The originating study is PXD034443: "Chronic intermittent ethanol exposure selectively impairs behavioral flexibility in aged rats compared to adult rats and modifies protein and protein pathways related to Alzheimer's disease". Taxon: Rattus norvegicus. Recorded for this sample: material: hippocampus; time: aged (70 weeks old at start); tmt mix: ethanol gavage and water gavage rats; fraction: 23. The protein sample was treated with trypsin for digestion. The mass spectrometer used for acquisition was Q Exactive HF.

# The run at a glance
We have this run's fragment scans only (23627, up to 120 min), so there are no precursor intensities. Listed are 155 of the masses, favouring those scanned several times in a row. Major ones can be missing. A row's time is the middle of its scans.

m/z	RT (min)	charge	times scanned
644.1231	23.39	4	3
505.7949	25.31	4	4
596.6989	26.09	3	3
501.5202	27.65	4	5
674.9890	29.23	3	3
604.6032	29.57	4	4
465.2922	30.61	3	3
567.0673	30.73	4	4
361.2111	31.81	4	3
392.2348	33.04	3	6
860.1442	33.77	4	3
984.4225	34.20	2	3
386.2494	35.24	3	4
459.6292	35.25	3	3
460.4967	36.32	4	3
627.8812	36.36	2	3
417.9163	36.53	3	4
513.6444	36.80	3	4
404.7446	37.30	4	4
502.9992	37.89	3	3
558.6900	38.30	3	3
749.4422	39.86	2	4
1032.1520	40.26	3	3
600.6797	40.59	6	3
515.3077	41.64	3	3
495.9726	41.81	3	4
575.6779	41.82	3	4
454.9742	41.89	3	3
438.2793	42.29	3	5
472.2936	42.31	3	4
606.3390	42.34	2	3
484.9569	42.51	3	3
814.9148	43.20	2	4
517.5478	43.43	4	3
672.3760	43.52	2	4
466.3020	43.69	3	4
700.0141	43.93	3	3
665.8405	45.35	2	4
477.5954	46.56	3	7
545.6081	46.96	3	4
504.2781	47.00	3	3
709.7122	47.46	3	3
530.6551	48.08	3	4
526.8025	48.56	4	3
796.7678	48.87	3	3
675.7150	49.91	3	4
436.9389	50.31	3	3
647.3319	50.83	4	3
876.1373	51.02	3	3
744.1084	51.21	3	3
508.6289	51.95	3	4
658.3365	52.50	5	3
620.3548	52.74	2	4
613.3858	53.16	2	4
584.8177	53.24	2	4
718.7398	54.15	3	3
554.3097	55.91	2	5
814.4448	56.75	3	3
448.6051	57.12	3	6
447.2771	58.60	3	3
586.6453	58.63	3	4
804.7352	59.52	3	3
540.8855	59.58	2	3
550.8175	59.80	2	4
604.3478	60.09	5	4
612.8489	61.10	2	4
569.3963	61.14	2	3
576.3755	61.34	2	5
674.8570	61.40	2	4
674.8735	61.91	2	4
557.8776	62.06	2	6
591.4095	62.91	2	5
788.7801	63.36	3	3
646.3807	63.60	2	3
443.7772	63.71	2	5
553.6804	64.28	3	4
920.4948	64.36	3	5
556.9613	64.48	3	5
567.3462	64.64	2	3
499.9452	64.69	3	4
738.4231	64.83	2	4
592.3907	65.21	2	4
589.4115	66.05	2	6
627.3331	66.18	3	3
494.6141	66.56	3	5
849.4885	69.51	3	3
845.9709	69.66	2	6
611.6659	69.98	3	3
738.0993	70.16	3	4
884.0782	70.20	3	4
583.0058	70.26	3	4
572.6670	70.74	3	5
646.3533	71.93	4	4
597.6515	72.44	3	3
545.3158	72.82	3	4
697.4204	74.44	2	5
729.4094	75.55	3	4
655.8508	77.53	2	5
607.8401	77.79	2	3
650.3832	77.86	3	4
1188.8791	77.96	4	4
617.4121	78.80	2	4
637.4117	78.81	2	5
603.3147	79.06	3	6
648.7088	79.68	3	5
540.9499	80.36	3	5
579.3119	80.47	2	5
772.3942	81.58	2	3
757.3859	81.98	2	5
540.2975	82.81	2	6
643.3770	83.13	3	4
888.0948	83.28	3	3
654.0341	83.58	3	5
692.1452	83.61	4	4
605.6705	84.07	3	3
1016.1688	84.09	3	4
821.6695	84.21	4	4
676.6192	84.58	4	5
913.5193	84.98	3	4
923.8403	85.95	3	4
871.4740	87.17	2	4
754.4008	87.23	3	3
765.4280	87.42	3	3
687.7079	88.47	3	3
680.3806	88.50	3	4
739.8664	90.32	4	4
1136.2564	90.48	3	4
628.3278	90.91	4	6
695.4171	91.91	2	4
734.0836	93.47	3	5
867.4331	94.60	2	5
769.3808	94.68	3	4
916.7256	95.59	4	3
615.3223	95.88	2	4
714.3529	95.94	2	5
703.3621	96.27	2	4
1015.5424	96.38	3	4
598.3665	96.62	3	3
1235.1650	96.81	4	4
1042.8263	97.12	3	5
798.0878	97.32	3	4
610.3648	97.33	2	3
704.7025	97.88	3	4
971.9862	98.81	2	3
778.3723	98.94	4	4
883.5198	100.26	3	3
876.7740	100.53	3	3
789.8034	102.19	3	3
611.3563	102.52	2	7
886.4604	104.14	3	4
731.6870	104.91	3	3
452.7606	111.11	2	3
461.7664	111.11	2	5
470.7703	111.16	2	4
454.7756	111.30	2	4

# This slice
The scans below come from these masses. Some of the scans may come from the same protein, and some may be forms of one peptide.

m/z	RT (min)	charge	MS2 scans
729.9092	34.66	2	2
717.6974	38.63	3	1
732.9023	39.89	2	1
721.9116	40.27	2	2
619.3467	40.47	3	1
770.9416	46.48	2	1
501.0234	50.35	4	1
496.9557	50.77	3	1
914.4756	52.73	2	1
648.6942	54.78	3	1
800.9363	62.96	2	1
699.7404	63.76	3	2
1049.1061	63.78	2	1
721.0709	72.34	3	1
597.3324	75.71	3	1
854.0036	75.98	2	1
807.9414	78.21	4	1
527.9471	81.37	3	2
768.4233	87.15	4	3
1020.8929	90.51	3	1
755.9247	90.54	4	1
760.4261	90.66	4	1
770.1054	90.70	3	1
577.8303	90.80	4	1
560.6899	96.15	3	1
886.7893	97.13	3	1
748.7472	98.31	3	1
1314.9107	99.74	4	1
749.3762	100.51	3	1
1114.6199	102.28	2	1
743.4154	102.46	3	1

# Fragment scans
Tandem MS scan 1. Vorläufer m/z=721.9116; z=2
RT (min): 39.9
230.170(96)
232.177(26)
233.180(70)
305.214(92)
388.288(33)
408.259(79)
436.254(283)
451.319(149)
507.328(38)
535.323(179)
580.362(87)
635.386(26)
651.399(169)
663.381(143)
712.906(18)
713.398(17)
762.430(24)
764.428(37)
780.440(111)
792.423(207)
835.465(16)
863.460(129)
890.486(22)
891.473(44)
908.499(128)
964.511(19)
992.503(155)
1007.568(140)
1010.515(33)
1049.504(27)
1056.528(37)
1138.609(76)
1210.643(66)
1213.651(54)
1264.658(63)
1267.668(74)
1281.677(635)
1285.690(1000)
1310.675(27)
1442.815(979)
ID: (+304.21)-MVQEAEK(+304.21)
Conf.: 99%
Ion assignments: 1442.815 parent, 436.254 b1, 792.423 b4, 535.323 b2, 651.399 y3, 992.503 b6, 451.319 y1, 663.381 b3, 1007.568 y6, 863.460 b5, 908.499 y5, 780.440 y4, 305.214 cleaved tag, 580.362 y2, 408.259 a1, 891.473 y5-NH3, 507.328 a2, 764.428 a4, 635.386 a3, 762.430 y4-H2O, 890.486 y5-H2O, 964.511 a6, 712.906 parent-H2O(2+), 713.398 parent-NH3(2+), 835.465 a5

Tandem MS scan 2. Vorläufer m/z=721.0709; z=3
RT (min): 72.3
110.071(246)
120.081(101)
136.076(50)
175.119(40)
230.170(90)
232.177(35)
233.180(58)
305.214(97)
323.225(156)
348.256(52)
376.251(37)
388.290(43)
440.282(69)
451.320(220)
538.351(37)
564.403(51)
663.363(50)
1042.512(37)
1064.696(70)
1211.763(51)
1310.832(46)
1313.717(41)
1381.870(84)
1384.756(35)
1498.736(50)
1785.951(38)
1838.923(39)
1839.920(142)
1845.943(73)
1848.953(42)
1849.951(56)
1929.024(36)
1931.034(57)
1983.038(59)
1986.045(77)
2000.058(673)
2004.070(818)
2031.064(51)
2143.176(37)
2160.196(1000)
ID: (+304.21)-ASAELALGENSEVLK(+304.21) plus a sodium ion in place of a proton (+21.982 Da), site not determined
Conf.: 40%
Ion assignments: 451.320 y1, 305.214 cleaved tag, 348.256 a1, 564.403 y2, 1498.736 b12, 663.363 b4, 1785.951 y14, 376.251 b1

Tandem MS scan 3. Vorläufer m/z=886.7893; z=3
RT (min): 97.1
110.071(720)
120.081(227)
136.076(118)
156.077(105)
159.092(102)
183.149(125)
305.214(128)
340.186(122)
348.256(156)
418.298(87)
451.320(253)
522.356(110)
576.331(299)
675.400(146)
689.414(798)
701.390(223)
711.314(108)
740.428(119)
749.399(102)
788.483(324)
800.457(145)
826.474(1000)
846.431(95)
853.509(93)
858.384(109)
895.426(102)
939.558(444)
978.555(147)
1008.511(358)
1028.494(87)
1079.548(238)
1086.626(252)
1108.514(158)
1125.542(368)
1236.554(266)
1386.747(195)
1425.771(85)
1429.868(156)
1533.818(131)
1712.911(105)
ID: (+304.21)-EAALHIFWNFPGIFGNQQQH
Conf.: 99%
Ion assignments: 826.474 b5, 689.414 b4, 110.071 immonium H, 939.558 b6, 1125.542 y10, 576.331 b3, 1086.626 b7, 120.081 immonium F, 1386.747 b9, 1108.514 y10-NH3, 1533.818 b10, 305.214 cleaved tag, 858.384 y7, 711.314 y6, 156.077 y1, 159.092 immonium W, 1028.494 y9

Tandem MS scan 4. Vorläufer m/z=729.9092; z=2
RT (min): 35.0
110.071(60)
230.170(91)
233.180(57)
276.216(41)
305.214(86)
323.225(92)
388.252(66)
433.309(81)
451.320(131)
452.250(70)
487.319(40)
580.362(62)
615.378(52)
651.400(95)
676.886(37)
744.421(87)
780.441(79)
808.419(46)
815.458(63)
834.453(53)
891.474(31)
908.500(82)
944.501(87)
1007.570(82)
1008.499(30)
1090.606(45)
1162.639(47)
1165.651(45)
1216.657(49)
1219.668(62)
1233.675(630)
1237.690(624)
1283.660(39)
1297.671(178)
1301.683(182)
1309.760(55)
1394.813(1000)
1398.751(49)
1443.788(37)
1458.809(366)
Relative to scan 1, the neutral mass is about 16.00 Da heavier. Recurring here: scan 1's y1, y2, y3, y4, y5 and y6. Shifted by that mass: that scan's b1 to 452.250, b4 to 808.419, b6 to 1008.499.
ID: (+304.21)-M(+15.99)VQEAEK(+304.21)
Conf.: 90%
Ion assignments: 1458.809 parent, 451.320 y1, 651.400 y3, 944.501 b6-CH4SO, 744.421 b4-CH4SO, 305.214 cleaved tag, 1007.570 y6, 908.500 y5, 433.309 y1-H2O, 780.441 y4, 452.250 b1, 815.458 b5-CH4SO, 580.362 y2, 615.378 b3-CH4SO, 808.419 b4, 487.319 b2-CH4SO, 891.474 y5-NH3, 1008.499 b6

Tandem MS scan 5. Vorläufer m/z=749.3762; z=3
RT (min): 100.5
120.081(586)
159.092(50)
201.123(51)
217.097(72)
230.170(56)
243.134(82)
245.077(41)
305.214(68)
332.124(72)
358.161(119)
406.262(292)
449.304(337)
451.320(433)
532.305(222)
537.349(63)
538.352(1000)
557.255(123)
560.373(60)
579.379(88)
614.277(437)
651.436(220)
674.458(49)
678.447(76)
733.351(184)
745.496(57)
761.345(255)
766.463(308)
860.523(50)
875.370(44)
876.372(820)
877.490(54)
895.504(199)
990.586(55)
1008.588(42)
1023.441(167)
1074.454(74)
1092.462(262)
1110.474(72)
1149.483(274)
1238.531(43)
ID: (+304.21)-TC(+47.98)GFDFSGALEDISK(+304.21)
Conf.: 90%
Ion assignments: 538.352 y2, 876.372 b5, 120.081 immonium F, 614.277 b3, 451.320 y1, 766.463 y4, 406.262 b1, 1149.483 b8-H2O, 1092.462 b7-H2O, 761.345 b4, 651.436 y3, 895.504 y5, 733.351 a4, 1023.441 b6, 557.255 b2, 358.161 internal LED, 243.134 internal LE, 1110.474 b7, 305.214 cleaved tag, 990.586 y6-H2O, 877.490 y5-H2O, 201.123 internal IS, 1238.531 b9, 1008.588 y6, 245.077 internal ED

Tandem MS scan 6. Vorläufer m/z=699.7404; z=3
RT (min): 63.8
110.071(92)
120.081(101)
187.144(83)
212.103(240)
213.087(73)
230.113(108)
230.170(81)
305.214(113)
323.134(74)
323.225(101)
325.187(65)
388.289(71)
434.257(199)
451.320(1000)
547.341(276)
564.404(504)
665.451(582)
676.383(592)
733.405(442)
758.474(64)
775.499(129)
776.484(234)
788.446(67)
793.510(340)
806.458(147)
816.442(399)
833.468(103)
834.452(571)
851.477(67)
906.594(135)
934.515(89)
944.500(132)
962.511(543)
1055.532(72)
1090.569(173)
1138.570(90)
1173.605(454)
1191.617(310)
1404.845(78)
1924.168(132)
ID: (+304.21)-ELEGTQQTLQTIK(+304.21)
Conf.: 99%
Ion assignments: 451.320 y1, 676.383 b3, 665.451 y3, 834.452 b5, 962.511 b6, 564.404 y2, 1173.605 b8-H2O, 733.405 b4, 816.442 b5-H2O, 793.510 y4, 1191.617 b8, 547.341 b2, 212.103 internal TQ-H2O, 776.484 y4-NH3, 434.257 b1, 1090.569 b7, 806.458 a5, 906.594 y5, 944.500 b6-H2O, 775.499 y4-H2O, 305.214 cleaved tag, 230.113 internal TQ, 934.515 a6

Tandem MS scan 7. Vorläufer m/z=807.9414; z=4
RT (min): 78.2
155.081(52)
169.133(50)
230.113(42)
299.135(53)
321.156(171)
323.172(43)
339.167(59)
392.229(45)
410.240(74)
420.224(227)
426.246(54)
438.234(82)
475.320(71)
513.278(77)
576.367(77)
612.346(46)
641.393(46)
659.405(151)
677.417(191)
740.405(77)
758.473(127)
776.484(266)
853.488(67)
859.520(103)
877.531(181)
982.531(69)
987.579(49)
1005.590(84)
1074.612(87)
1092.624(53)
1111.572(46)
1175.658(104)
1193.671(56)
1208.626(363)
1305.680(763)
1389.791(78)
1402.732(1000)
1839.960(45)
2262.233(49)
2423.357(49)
ID: (+304.21)-AVTTVTQSTPVPGPSVPPPEELQVSPGPR
Conf.: 99%
Ion assignments: 1402.732 y13, 1305.680 y12, 1208.626 y11, 776.484 b5, 677.417 b4, 877.531 b6, 659.405 b4-H2O, 758.473 b5-H2O, 1175.658 b9-H2O, 859.520 b6-H2O, 1074.612 b8-H2O, 1005.590 b7, 438.234 internal PGPSV, 1389.791 b11, 513.278 y5, 740.405 y7, 576.367 b3, 475.320 b2, 982.531 y9, 853.488 y8, 339.167 internal PGPS, 1193.671 b9, 426.246 y4, 1092.624 b8, 155.081 internal PG, 987.579 b7-H2O, 1111.572 y10, 612.346 y6, 1839.960 y18, 230.113 internal TQ

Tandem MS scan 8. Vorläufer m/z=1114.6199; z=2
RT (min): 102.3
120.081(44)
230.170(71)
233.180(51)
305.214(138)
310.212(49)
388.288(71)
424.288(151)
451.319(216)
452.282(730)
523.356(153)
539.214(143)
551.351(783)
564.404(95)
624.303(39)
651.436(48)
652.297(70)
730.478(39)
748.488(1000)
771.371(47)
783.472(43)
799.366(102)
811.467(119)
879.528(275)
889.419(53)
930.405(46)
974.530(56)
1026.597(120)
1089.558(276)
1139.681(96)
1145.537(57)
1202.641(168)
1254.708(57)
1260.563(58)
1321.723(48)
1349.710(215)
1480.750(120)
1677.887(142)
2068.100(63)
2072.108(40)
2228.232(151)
ID: (+304.21)-FVPYYDLFMPSLK(+304.21)
Conf.: 99%
Ion assignments: 748.488 y4, 551.351 b2, 452.282 b1, 1089.558 b6, 879.528 y5, 451.319 y1, 1349.710 b8, 1202.641 b7, 523.356 a2, 424.288 a1, 2228.232 parent, 539.214 internal PYYD, 1677.887 y11, 305.214 cleaved tag, 1480.750 b9, 1026.597 y6, 811.467 b4, 799.366 internal PYYDLF, 1139.681 y7, 564.404 y2, 652.297 internal PYYDL, 1254.708 y8, 974.530 b5, 1321.723 a8, 651.436 y3, 120.081 immonium F, 783.472 a4, 730.478 y4-H2O

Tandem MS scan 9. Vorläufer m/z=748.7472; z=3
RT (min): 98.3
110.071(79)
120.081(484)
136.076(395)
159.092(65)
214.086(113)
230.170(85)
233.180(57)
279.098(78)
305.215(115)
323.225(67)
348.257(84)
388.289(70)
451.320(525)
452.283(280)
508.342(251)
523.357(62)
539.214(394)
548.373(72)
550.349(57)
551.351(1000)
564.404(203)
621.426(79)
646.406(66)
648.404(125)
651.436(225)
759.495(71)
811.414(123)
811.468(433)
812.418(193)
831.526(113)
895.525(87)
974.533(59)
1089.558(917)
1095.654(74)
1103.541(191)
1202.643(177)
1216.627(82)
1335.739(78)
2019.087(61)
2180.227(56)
Against scan 8, this peptide measures about 15.99 Da heavier. The peaks in common include that scan's b2, b4, b5, b6, b7, y1, y2 and y3. Moved by the same mass: that scan's y5 to 895.525.
ID: (+304.21)-FVPYYDLFM(+15.99)PSLK(+304.21)
Conf.: 99%
Ion assignments: 551.351 b2, 1089.558 b6, 451.320 y1, 120.081 immonium F, 811.468 b4, 136.076 immonium Y, 539.214 internal PYYD, 452.283 b1, 651.436 y3, 564.404 y2, 1202.643 b7, 648.404 b3, 305.215 cleaved tag, 831.526 y5-CH4SO, 895.525 y5, 279.098 internal YD, 523.357 a2, 974.533 b5

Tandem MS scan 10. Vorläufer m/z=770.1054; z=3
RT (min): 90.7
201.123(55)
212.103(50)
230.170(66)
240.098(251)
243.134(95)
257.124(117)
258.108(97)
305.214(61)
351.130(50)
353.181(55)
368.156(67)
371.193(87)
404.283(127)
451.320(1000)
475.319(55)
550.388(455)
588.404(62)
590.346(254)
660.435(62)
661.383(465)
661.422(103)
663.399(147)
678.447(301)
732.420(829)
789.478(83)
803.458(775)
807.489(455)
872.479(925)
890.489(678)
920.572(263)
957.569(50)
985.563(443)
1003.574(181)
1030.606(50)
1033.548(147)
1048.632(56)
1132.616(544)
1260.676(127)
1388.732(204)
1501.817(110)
ID: (+304.21)-VADAAASLEQQLEQVK(+304.21)
Conf.: 99%
Ion assignments: 451.320 y1, 872.479 b7-H2O, 732.420 b5, 803.458 b6, 890.489 b7, 1132.616 b9, 661.383 b4, 550.388 y2, 807.489 y4, 985.563 b8-H2O, 678.447 y3, 920.572 y5, 590.346 b3, 240.098 internal EQ-H2O, 1388.732 b11, 1003.574 b8, 1260.676 b10, 404.283 b1, 257.124 internal QQ, 1501.817 b12, 661.422 y3-NH3, 258.108 internal EQ, 243.134 internal LE, 371.193 internal LEQ, 789.478 y4-H2O, 660.435 y3-H2O, 305.214 cleaved tag, 1048.632 y6, 201.123 internal SL, 353.181 internal LEQ-H2O, 475.319 b2

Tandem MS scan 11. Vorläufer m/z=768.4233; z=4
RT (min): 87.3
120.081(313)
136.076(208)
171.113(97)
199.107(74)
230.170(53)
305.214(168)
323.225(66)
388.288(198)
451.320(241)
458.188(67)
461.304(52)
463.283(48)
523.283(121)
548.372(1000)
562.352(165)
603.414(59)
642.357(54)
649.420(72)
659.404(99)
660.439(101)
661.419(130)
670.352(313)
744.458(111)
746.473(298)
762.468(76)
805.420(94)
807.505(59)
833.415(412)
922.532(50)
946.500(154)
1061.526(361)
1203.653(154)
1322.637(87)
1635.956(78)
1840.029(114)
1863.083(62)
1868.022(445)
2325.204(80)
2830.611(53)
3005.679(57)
ID: (+304.21)-W(+31.99)FYIDFGGLK(+304.21)PSGSEPTPK(+304.21)
Conf.: 90%
Ion assignments: 548.372 y2, 1868.022 b10, 833.415 b3, 1061.526 b5, 670.352 b2, 120.081 immonium F, 746.473 y4, 451.320 y1, 136.076 immonium Y, 305.214 cleaved tag, 946.500 b4, 1203.653 y9, 523.283 b1, 1840.029 a10, 660.439 internal GGLK(+304.21), 171.113 internal GL, 805.420 a3, 1322.637 b8, 2325.204 b15, 1635.956 y10, 199.107 internal PT, 649.420 y3, 458.188 internal PSGSE, 1863.083 y13, 603.414 internal GLK(+304.21), 642.357 a2

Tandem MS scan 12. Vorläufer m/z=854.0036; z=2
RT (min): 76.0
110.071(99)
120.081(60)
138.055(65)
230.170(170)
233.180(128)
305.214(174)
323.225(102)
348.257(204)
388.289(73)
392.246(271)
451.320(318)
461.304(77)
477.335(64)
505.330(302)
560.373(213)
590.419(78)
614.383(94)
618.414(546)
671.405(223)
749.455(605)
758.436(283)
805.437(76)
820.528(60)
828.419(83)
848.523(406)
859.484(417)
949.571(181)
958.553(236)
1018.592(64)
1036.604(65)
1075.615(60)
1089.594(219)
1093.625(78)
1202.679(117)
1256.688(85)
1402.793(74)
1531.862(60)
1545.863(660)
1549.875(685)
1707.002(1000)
ID: (+304.21)-SLLMVTSGYK(+304.21)
Conf.: 99%
Ion assignments: 1707.002 parent, 749.455 b4, 618.414 b3, 859.484 y5, 848.523 b5, 451.320 y1, 505.330 b2, 758.436 y4, 392.246 b1, 958.553 y6, 671.405 y3, 1089.594 y7, 949.571 b6, 305.214 cleaved tag, 1202.679 y8, 614.383 y2, 1256.688 b9, 1093.625 b8, 590.419 a3, 1036.604 b7, 477.335 a2, 1018.592 b7-H2O, 820.528 a5, 1075.615 b8-H2O

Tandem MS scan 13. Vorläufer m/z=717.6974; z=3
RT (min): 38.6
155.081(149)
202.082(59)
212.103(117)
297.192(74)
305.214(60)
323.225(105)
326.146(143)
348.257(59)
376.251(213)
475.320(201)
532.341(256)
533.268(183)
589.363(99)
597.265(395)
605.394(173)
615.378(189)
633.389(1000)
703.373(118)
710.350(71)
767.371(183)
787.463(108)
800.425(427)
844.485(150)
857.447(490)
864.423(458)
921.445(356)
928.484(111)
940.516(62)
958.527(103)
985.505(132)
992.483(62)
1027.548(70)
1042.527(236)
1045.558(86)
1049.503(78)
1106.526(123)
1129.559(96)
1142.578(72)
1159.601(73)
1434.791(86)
ID: (+304.21)-AVGTPGGNSGGAGPGISTM(+15.99)SR
Conf.: 99%
Ion assignments: 633.389 b4, 857.447 y9-CH4SO, 864.423 y8, 800.425 y8-CH4SO, 597.265 y5, 921.445 y9, 532.341 b3, 1042.527 y12-CH4SO, 376.251 b1, 475.320 b2, 615.378 b4-H2O, 533.268 y5-CH4SO, 767.371 y7, 605.394 a4, 844.485 b7, 155.081 internal PG, 326.146 internal PGGN, 985.505 y11-CH4SO, 1106.526 y12, 703.373 y7-CH4SO, 212.103 internal PGG, 928.484 y10-CH4SO, 787.463 b6, 958.527 b8, 1129.559 y13-CH4SO, 1045.558 b9, 1049.503 y11, 1159.601 b11, 1142.578 b11-NH3, 710.350 y6, 1027.548 b9-H2O, 992.483 y10, 940.516 b8-H2O, 305.214 cleaved tag, 348.257 a1, 202.082 internal NS

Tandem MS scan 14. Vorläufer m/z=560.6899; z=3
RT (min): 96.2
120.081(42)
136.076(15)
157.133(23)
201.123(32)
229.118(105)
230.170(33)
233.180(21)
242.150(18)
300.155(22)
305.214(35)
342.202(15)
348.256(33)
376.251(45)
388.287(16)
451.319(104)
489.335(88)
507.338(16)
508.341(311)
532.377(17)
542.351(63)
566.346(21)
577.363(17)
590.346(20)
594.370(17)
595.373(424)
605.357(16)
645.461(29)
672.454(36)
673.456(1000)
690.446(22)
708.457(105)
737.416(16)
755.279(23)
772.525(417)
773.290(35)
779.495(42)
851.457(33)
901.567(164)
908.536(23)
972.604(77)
ID: (+304.21)-LAALVLQESK(+304.21)
Conf.: 85%
Ion assignments: 673.456 b4, 772.525 b5, 451.319 y1, 489.335 b2, 305.214 cleaved tag, 645.461 a4, 908.536 y5, 242.150 internal LQ, 532.377 a3

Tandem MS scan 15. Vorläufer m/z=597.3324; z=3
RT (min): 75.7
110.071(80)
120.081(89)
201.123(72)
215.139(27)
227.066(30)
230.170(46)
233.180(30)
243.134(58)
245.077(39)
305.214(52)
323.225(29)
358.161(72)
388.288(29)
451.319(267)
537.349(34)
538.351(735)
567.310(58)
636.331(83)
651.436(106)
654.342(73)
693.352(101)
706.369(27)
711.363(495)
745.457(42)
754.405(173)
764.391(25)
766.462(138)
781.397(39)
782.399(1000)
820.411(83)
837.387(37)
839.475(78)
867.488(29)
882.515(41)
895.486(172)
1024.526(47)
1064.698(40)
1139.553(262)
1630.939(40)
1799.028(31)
Against scan 5, this peptide measures about 456.13 Da lighter. Recurring here: scan 5's y1, y2, y3 and y4. Moved by the same mass: scan 5's b6 to 567.310 (b2 here), b7 to 654.342 (b3 here), b9 to 782.399 (b5 here).
ID: (+304.21)-DFSGALEDISK(+304.21)
Conf.: 99%
Ion assignments: 782.399 b5, 538.351 y2, 711.363 b4, 451.319 y1, 1139.553 b8, 754.405 a5, 895.486 b6, 766.462 y4, 651.436 y3, 693.352 b4-H2O, 120.081 immonium F, 636.331 b3-H2O, 654.342 b3, 358.161 internal LED, 201.123 internal IS, 243.134 internal LE, 567.310 b2, 305.214 cleaved tag, 1024.526 b7, 245.077 internal ED, 227.066 internal ED-H2O, 867.488 a6, 215.139 internal LE-CO, 764.391 b5-H2O

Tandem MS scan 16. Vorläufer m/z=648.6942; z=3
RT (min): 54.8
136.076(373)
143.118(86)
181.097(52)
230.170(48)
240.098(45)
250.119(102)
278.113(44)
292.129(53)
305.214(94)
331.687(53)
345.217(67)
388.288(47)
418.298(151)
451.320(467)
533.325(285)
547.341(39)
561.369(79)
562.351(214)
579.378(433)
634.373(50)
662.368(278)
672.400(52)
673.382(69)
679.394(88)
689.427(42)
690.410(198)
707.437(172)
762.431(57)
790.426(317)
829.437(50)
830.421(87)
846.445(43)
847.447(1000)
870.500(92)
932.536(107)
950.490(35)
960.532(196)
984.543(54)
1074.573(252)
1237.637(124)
ID: (+304.21)-LDEQGLNYQQK(+304.21)
Conf.: 99%
Ion assignments: 847.447 b5, 451.320 y1, 579.378 y2, 136.076 immonium Y, 790.426 b4, 533.325 b2, 662.368 b3, 1074.573 b7, 562.351 y2-NH3, 690.410 y3-NH3, 960.532 b6, 707.437 y3, 418.298 b1, 1237.637 b8, 932.536 a6, 250.119 internal NY-CO, 305.214 cleaved tag, 870.500 y4, 830.421 b5-NH3, 561.369 y2-H2O, 762.431 a4, 984.543 y5, 292.129 internal YQ, 829.437 b5-H2O, 634.373 a3, 278.113 internal NY, 689.427 y3-H2O

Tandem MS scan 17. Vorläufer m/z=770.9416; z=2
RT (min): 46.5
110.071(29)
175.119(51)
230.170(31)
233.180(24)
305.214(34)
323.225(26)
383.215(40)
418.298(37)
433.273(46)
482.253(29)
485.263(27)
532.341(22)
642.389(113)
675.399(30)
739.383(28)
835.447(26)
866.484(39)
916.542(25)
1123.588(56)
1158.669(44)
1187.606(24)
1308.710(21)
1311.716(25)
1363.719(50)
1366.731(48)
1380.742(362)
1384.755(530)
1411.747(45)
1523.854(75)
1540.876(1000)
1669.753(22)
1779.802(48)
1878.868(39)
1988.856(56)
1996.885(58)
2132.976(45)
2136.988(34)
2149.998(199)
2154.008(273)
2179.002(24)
ID: (+304.21)-LQELQLEHAR
Conf.: 70%
Ion assignments: 1540.876 parent, 1123.588 y9, 175.119 y1, 1158.669 b7, 383.215 y3, 866.484 y7, 418.298 b1, 305.214 cleaved tag, 675.399 b3, 110.071 immonium H, 916.542 b5

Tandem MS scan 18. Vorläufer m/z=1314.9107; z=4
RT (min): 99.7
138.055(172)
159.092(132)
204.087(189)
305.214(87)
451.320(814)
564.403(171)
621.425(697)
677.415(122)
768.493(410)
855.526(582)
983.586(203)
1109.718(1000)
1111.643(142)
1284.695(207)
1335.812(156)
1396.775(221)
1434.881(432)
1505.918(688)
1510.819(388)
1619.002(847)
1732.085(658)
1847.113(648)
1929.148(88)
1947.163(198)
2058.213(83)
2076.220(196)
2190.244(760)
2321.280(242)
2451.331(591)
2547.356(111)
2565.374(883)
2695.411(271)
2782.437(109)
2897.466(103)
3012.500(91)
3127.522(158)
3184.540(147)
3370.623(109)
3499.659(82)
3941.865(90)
ID: (+304.21)-TASIK(+304.21)PEVALLDTQDMENMSDDDGWEFVNLGDQQSFGIK(+304.21)
Conf.: 99%
Ion assignments: 1109.718 b5, 2565.374 b18, 1619.002 b10, 451.320 y1, 621.425 y3, 1505.918 b9, 1732.085 b11, 1847.113 b12, 2451.331 b17, 855.526 y5, 1434.881 b8, 768.493 y4, 1510.819 y11, 1396.775 y10, 983.586 y6, 2076.220 b14, 564.403 y2, 1335.812 b7, 1111.643 y7, 159.092 immonium W, 677.415 b4, 2547.356 b18-H2O, 305.214 cleaved tag, 2058.213 b14-H2O

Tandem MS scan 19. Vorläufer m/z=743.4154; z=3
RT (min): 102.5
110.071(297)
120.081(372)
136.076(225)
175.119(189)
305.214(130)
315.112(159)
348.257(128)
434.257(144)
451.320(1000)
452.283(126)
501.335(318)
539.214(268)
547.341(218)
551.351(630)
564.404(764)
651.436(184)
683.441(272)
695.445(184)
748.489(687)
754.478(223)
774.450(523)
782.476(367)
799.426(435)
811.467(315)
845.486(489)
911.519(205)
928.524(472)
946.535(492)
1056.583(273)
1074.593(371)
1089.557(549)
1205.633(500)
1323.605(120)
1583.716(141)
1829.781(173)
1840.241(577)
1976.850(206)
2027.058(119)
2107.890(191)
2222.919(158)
Same neutral mass as scan 8, in a different charge state and at about the same time. Shared peaks include that scan's b1, b2, b4, b6, y1, y2, y3 and y4.
ID: (+304.21)-FVPYYDLFMPSLK(+304.21)
Conf.: 99%
Ion assignments: 451.320 y1, 564.404 y2, 748.489 y4, 551.351 b2, 1089.557 b6, 120.081 immonium F, 811.467 b4, 539.214 internal PYYD, 136.076 immonium Y, 651.436 y3, 305.214 cleaved tag, 452.283 b1

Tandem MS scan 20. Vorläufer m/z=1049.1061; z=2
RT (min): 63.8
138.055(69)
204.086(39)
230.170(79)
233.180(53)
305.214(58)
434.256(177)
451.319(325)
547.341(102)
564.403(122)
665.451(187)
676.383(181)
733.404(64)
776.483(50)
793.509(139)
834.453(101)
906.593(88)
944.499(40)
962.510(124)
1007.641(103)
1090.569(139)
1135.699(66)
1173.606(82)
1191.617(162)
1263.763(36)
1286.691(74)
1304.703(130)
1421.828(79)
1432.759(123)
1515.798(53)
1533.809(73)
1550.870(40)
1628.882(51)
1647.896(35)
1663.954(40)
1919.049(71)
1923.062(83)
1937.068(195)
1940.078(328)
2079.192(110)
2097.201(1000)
The same neutral mass as scan 6, at another charge and at about the same time. Recurring here: that scan's b6, b7, b8, y1, y2, y3, y4 and y5.
ID: (+304.21)-ELEGTQQTLQTIK(+304.21)
Conf.: 99%
Ion assignments: 2097.201 parent, 451.319 y1, 665.451 y3, 676.383 b3, 434.256 b1, 1191.617 b8, 1090.569 b7, 793.509 y4, 1304.703 b9, 962.510 b6, 1432.759 b10, 564.403 y2, 1007.641 y6, 547.341 b2, 834.453 b5, 906.593 y5, 1173.606 b8-H2O, 1421.828 y10, 1286.691 b9-H2O, 1533.809 b11, 1135.699 y7, 733.404 b4, 305.214 cleaved tag, 1515.798 b11-H2O, 1628.882 b12-H2O, 776.483 y4-NH3, 1663.954 y12, 1550.870 y11, 944.499 b6-H2O, 1263.763 y8

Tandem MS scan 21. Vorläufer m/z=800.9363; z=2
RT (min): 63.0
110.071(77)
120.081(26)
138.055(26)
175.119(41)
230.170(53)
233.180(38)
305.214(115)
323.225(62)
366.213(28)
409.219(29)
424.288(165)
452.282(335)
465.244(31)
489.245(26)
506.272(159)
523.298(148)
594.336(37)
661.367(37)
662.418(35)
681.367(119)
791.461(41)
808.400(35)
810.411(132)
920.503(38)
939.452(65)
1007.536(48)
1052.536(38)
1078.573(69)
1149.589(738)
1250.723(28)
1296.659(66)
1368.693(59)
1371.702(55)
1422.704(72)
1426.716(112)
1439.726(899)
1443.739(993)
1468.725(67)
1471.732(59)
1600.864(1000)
ID: (+304.21)-FPLEESAPPGPR
Conf.: 99%
Ion assignments: 1600.864 parent, 1149.589 y11, 452.282 b1, 424.288 a1, 506.272 y5-NH3, 523.298 y5, 810.411 y8, 681.367 y7, 305.214 cleaved tag, 1078.573 b7, 939.452 y9, 1007.536 b6, 791.461 b4, 175.119 y1, 1052.536 y10, 920.503 b5, 594.336 y6, 662.418 b3, 409.219 y4-NH3, 120.081 immonium F

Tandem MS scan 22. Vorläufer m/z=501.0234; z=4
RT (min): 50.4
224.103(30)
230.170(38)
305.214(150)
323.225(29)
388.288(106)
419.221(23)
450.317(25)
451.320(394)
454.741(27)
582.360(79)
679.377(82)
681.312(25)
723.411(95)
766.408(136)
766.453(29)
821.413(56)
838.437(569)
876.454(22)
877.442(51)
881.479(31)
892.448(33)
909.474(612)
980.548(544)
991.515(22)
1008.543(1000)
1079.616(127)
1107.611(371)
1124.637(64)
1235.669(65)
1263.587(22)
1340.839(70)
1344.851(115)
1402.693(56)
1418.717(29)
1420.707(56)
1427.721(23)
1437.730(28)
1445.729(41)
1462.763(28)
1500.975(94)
ID: (+304.21)-RFDDAVVQSD(-18.01)MK(+304.21)
Conf.: 70%
Other contenders: (+304.21)-RFDDAVVQS(-18.01)DMK(+304.21) (15%)
The peaks do not settle the modification site.
Ion assignments, taking the likeliest candidate: 1008.543 b6, 909.474 b5, 838.437 b4, 980.548 a6, 451.320 y1, 1107.611 b7, 305.214 cleaved tag, 766.408 y4, 1079.616 a7, 723.411 b3, 679.377 y3, 582.360 y2, 1235.669 b8, 1402.693 b10-NH3, 821.413 b4-NH3, 877.442 y5-NH3, 892.448 b5-NH3, 881.479 a5, 991.515 b6-NH3, 876.454 y5-H2O

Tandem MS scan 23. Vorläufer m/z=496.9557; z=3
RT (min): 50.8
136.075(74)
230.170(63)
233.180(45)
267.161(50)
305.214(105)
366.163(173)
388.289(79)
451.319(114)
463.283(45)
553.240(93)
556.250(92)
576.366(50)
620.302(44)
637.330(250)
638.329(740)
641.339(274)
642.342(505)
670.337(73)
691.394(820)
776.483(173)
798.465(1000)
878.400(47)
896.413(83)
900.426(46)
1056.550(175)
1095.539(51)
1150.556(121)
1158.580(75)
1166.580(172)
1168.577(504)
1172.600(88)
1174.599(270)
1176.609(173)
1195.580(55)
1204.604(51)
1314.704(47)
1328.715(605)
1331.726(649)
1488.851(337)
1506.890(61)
ID: (+304.21)-GTLDPVEK(+304.21) with a sodium ion in place of a proton (+21.982 Da); the site is not settled
Conf.: 90%
Ion assignments: 798.465 y4, 691.394 b4, 1488.851 parent, 451.319 y1, 305.214 cleaved tag, 576.366 b3, 463.283 b2

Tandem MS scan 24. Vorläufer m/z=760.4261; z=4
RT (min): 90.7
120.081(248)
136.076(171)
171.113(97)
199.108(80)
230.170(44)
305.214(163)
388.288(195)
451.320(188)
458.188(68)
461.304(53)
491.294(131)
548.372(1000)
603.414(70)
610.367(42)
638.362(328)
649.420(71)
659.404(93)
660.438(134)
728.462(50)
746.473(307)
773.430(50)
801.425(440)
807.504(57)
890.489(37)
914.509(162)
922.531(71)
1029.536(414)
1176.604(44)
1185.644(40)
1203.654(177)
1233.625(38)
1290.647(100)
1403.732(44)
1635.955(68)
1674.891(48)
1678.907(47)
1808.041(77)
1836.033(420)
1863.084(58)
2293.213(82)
Relative to scan 11, the neutral mass is about 31.99 Da lighter. Recurring here: that scan's y1, y2, y3, y4, y9, y10 and y13. Moved by the same mass: scan 11's b1 to 491.294, b2 to 638.362, b3 to 801.425, b4 to 914.509, b5 to 1029.536.
ID: (+304.21)-WFYIDFGGLK(+304.21)PSGSEPTPK(+304.21)
Conf.: 99%
Ion assignments: 548.372 y2, 801.425 b3, 1836.033 b10, 1029.536 b5, 638.362 b2, 746.473 y4, 120.081 immonium F, 451.320 y1, 1203.654 y9, 136.076 immonium Y, 305.214 cleaved tag, 914.509 b4, 660.438 internal GGLK(+304.21), 491.294 b1, 1290.647 b8, 171.113 internal GL, 2293.213 b15, 199.108 internal PT, 1808.041 a10, 649.420 y3, 603.414 internal GLK(+304.21), 458.188 internal PSGSE, 1635.955 y10, 1863.084 y13, 773.430 a3, 728.462 y4-H2O, 1403.732 b9, 1176.604 b6, 610.367 a2, 1185.644 y9-H2O, 1233.625 b7

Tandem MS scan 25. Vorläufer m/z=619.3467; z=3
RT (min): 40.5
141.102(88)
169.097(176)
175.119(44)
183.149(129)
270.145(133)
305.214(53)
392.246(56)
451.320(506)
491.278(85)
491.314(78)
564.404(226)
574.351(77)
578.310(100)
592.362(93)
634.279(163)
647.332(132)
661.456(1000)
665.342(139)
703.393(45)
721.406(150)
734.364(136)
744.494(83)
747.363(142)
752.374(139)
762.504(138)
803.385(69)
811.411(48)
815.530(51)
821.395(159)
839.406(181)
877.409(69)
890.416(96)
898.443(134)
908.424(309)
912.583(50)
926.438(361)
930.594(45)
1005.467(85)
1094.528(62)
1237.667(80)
ID: (+304.21)-GESSSSSPATPIK(+304.21)
Conf.: 99%
Ion assignments: 661.456 y3, 451.320 y1, 926.438 b7, 908.424 b7-H2O, 564.404 y2, 839.406 b6, 169.097 internal PA, 821.395 b6-H2O, 752.374 b5, 665.342 b4, 762.504 y4, 734.364 b5-H2O, 898.443 a7, 270.145 internal PAT, 647.332 b4-H2O, 578.310 b3, 141.102 internal PA-CO, 491.278 b2, 744.494 y4-H2O, 1094.528 b9, 305.214 cleaved tag, 815.530 y5-H2O, 912.583 y6-H2O, 811.411 a6, 930.594 y6

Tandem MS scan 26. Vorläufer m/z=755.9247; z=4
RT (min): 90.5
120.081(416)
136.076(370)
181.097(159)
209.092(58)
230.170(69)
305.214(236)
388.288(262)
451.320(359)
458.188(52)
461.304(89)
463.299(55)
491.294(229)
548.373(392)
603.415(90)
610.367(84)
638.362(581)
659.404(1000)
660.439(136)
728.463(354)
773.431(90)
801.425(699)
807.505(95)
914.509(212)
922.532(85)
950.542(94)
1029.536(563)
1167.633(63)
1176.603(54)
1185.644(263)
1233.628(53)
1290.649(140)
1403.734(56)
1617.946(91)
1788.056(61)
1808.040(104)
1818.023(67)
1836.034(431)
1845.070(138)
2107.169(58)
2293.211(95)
Compared with scan 24, this peptide measures about 18.01 Da lighter. Recurring here: scan 24's b6, b7, b8, b9, b10, b15, y1 and y2. Shifted by that mass: that scan's y4 to 728.463, y9 to 1185.644, y10 to 1617.946, y13 to 1845.070.
ID: (+304.21)-WFYIDFGGLK(+304.21)PSGSEPT(-18.01)PK(+304.21)
Conf.: 85%
Ion assignments: 801.425 b3, 638.362 b2, 1029.536 b5, 1836.034 b10, 120.081 immonium F, 548.373 y2, 136.076 immonium Y, 451.320 y1, 728.463 y4, 1185.644 y9, 305.214 cleaved tag, 491.294 b1, 914.509 b4, 181.097 internal PT(-18.01), 1290.649 b8, 1845.070 y13, 660.439 internal GGLK(+304.21), 1808.040 a10, 2293.211 b15, 1617.946 y10, 603.415 internal GLK(+304.21), 773.431 a3, 610.367 a2, 1818.023 b10-H2O, 1167.633 y9-H2O, 1788.056 y12, 2107.169 y15, 1403.734 b9, 463.299 a1, 1176.603 b6, 1233.628 b7, 458.188 internal PSGSE

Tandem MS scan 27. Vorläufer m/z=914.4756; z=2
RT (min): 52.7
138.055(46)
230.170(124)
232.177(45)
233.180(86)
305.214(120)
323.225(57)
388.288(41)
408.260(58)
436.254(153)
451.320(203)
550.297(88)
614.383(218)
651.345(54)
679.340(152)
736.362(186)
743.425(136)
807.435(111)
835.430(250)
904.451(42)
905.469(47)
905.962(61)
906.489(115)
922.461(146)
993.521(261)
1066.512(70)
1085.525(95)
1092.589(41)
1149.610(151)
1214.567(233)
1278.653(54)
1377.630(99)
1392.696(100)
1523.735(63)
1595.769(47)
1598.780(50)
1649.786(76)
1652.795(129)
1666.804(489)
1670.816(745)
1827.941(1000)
ID: (+304.21)-MNEGVSYEYK(+304.21)
Conf.: 99%
Ion assignments: 1827.941 parent, 993.521 y5, 835.430 b5, 1214.567 b8, 614.383 y2, 451.320 y1, 736.362 b4, 436.254 b1, 679.340 b3, 1149.610 y7, 922.461 b6, 743.425 y3, 305.214 cleaved tag, 906.489 y4, 807.435 a5, 1392.696 y9, 1377.630 b9, 1085.525 b7, 550.297 b2, 905.962 parent-NH3(2+), 408.260 a1, 651.345 a3, 1278.653 y8, 905.469 parent-H2O(2+), 904.451 b6-H2O, 1092.589 y6

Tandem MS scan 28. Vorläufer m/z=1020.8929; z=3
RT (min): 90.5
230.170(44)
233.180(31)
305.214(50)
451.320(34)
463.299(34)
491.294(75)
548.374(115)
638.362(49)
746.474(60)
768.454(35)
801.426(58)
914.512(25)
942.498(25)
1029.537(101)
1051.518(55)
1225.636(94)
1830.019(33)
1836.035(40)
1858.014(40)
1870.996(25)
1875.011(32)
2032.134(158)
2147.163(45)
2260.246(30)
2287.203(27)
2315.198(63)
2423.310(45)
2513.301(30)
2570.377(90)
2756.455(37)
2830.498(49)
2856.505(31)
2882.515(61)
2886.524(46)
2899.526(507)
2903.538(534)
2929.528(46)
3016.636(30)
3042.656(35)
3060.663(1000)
Compared with scan 24, this peptide measures about 21.98 Da heavier. The peaks in common include that scan's b2, b3, b4, b5, b10, y1, y2 and y4. Moved by the same mass: scan 24's b15 to 2315.198, y9 to 1225.636.
ID: (+304.21)-WFYIDFGGLK(+304.21)PSGSEPTPK(+304.21) with a sodium ion in place of a proton (+21.982 Da); the site is not settled
Conf.: 90%
Ion assignments: 3060.663 parent, 2032.134 y14, 548.374 y2, 1029.537 b5, 1225.636 y9, 2570.377 y18, 491.294 b1, 2315.198 b15, 746.474 y4, 801.426 b3, 305.214 cleaved tag, 638.362 b2, 2147.163 y15, 2423.310 y17, 1836.035 b10, 463.299 a1, 451.320 y1, 2260.246 y16, 2513.301 b17, 2287.203 a15, 914.512 b4

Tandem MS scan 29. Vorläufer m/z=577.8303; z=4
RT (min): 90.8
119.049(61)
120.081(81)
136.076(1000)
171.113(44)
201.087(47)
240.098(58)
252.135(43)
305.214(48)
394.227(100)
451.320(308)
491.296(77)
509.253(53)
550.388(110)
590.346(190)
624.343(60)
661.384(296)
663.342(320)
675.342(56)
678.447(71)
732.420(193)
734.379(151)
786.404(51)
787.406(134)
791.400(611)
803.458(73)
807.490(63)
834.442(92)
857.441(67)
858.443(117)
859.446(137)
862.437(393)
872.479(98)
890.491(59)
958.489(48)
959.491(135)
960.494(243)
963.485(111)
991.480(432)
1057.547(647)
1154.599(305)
The same neutral mass as scan 10, in a different charge state and at about the same time. Recurring here: scan 10's b4, b5, b6, b7, y1, y2, y3 and y4.
ID: (+304.21)-VADAAASLEQQLEQVK(+304.21)
Conf.: 99%
Ion assignments: 451.320 y1, 661.384 b4, 732.420 b5, 590.346 b3, 550.388 y2, 872.479 b7-H2O, 803.458 b6, 678.447 y3, 807.490 y4, 890.491 b7, 305.214 cleaved tag

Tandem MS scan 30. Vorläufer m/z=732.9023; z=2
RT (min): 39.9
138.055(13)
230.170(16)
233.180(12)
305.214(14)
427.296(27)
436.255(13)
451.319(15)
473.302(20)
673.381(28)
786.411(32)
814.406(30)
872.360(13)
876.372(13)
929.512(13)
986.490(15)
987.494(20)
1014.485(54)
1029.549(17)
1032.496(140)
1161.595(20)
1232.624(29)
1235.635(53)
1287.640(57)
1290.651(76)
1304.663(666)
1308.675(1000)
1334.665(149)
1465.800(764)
ID: (+304.21)-MVQEAEK(+304.21) + a sodium ion in place of a proton (+21.982 Da) (site open)
Conf.: 40%
Ion assignments: 1014.485 b6, 673.381 y3, 1029.549 y6, 986.490 a6, 451.319 y1, 305.214 cleaved tag, 436.255 b1

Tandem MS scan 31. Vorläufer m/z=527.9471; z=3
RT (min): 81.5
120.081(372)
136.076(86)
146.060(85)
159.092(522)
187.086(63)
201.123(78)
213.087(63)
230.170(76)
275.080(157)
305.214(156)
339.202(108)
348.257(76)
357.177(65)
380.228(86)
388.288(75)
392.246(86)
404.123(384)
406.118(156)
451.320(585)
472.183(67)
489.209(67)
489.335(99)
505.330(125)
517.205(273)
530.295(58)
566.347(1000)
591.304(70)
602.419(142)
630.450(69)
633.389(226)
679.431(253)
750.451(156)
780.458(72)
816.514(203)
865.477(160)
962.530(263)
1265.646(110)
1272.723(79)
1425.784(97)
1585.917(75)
ID: C(+57.02)NEIISWLDK(+304.21)
Conf.: 99%
Ion assignments: 566.347 y2, 451.320 y1, 159.092 immonium W, 404.123 b3, 517.205 b4, 679.431 y3, 275.080 b2, 305.214 cleaved tag, 201.123 internal IS, 489.209 a4, 357.177 internal NEI

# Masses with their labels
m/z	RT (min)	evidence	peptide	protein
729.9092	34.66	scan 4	(+304.21)-M(+15.99)VQEAEK(+304.21)	Hspa8
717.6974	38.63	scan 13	(+304.21)-AVGTPGGNSGGAGPGISTM(+15.99)SR	Prrc2a
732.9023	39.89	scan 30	(+304.21)-MVQEAEK(+304.21) with a sodium ion in place of a proton (+21.982 Da) (unlocalised) (only a guess)	Hspa8, if the peptide is right
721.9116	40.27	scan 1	(+304.21)-MVQEAEK(+304.21)	Hspa8
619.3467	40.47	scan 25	(+304.21)-GESSSSSPATPIK(+304.21)	Golga3
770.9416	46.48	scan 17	(+304.21)-LQELQLEHAR (uncertain)	Slc25a12, if the peptide is right
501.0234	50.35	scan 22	(+304.21)-RFDDAVVQSD(-18.01)MK(+304.21) (site uncertain)	Hspa8
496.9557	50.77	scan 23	(+304.21)-GTLDPVEK(+304.21) plus a sodium ion in place of a proton (+21.982 Da), site not determined	Hspa8
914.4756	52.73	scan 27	(+304.21)-MNEGVSYEYK(+304.21)	Sipa1l1
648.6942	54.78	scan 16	(+304.21)-LDEQGLNYQQK(+304.21)	Sipa1l1
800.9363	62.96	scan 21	(+304.21)-FPLEESAPPGPR	Prrc2a
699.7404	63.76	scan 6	(+304.21)-ELEGTQQTLQTIK(+304.21)	Golga3
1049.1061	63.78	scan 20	(+304.21)-ELEGTQQTLQTIK(+304.21)	Golga3
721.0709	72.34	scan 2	(+304.21)-ASAELALGENSEVLK(+304.21) with a sodium ion in place of a proton (+21.982 Da) (unlocalised) (only a guess)	Got2, if the peptide is right
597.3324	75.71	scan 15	(+304.21)-DFSGALEDISK(+304.21)	Got2
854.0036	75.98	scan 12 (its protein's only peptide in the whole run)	(+304.21)-SLLMVTSGYK(+304.21)	Efr3a (rests on one peptide)
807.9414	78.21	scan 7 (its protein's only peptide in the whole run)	(+304.21)-AVTTVTQSTPVPGPSVPPPEELQVSPGPR	Hcfc1 (rests on one peptide)
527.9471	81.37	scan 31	C(+57.02)NEIISWLDK(+304.21)	Hspa8
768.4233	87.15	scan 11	(+304.21)-W(+31.99)FYIDFGGLK(+304.21)PSGSEPTPK(+304.21)	Slc25a12
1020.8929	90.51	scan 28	(+304.21)-WFYIDFGGLK(+304.21)PSGSEPTPK(+304.21) and a sodium ion in place of a proton (+21.982 Da), position not fixed by the fragments	Slc25a12
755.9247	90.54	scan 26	(+304.21)-WFYIDFGGLK(+304.21)PSGSEPT(-18.01)PK(+304.21)	Slc25a12
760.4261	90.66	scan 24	(+304.21)-WFYIDFGGLK(+304.21)PSGSEPTPK(+304.21)	Slc25a12
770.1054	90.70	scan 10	(+304.21)-VADAAASLEQQLEQVK(+304.21)	Golga3
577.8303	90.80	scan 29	(+304.21)-VADAAASLEQQLEQVK(+304.21)	Golga3
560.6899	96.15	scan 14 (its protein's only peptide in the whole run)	(+304.21)-LAALVLQESK(+304.21)	Frmd4b (rests on one peptide)
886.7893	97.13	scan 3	(+304.21)-EAALHIFWNFPGIFGNQQQH	Ipo5
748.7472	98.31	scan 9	(+304.21)-FVPYYDLFM(+15.99)PSLK(+304.21)	Ipo5
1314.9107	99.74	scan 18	(+304.21)-TASIK(+304.21)PEVALLDTQDMENMSDDDGWEFVNLGDQQSFGIK(+304.21)	Ipo5
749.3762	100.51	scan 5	(+304.21)-TC(+47.98)GFDFSGALEDISK(+304.21)	Got2
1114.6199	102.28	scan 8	(+304.21)-FVPYYDLFMPSLK(+304.21)	Ipo5
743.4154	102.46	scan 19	(+304.21)-FVPYYDLFMPSLK(+304.21)	Ipo5

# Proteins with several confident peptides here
- Scans 1, 4, 22, 23 and 31: 4 peptides of Heat shock cognate 71 kDa protein (Hspa8, P63018). These scans cover residues 77-88, 312-319, 518-524 and 574-583 of its 646 residues. Scan 30 may belong here too.
- Scans 3, 8, 9, 18 and 19: 3 peptides of Importin 5 (Ipo5, A0ABK0LAL4). These scans cover residues 294-313, 672-684 and 778-816 of its 1242 residues.
- Scans 5 and 15: 2 peptides of Aspartate aminotransferase, mitochondrial (Got2, P00507). These scans cover residues 186-200 of its 430 residues. Scan 2 may belong here too.
- Scans 6, 10, 20, 25 and 29: 3 peptides of Golgin A3 (Golga3, D3ZLD5). These scans cover residues 683-698, 1313-1325 and 1382-1394 of its 1487 residues.
- Scans 13 and 21: 2 peptides of Protein PRRC2A (Prrc2a, Q6MG48). These scans cover residues 855-866 and 1351-1371 of its 2161 residues.
- Scans 16 and 27: 2 peptides of Signal-induced proliferation-associated 1-like protein 1 (Sipa1l1, O35412). These scans cover residues 602-612 and 1089-1098 of its 1822 residues.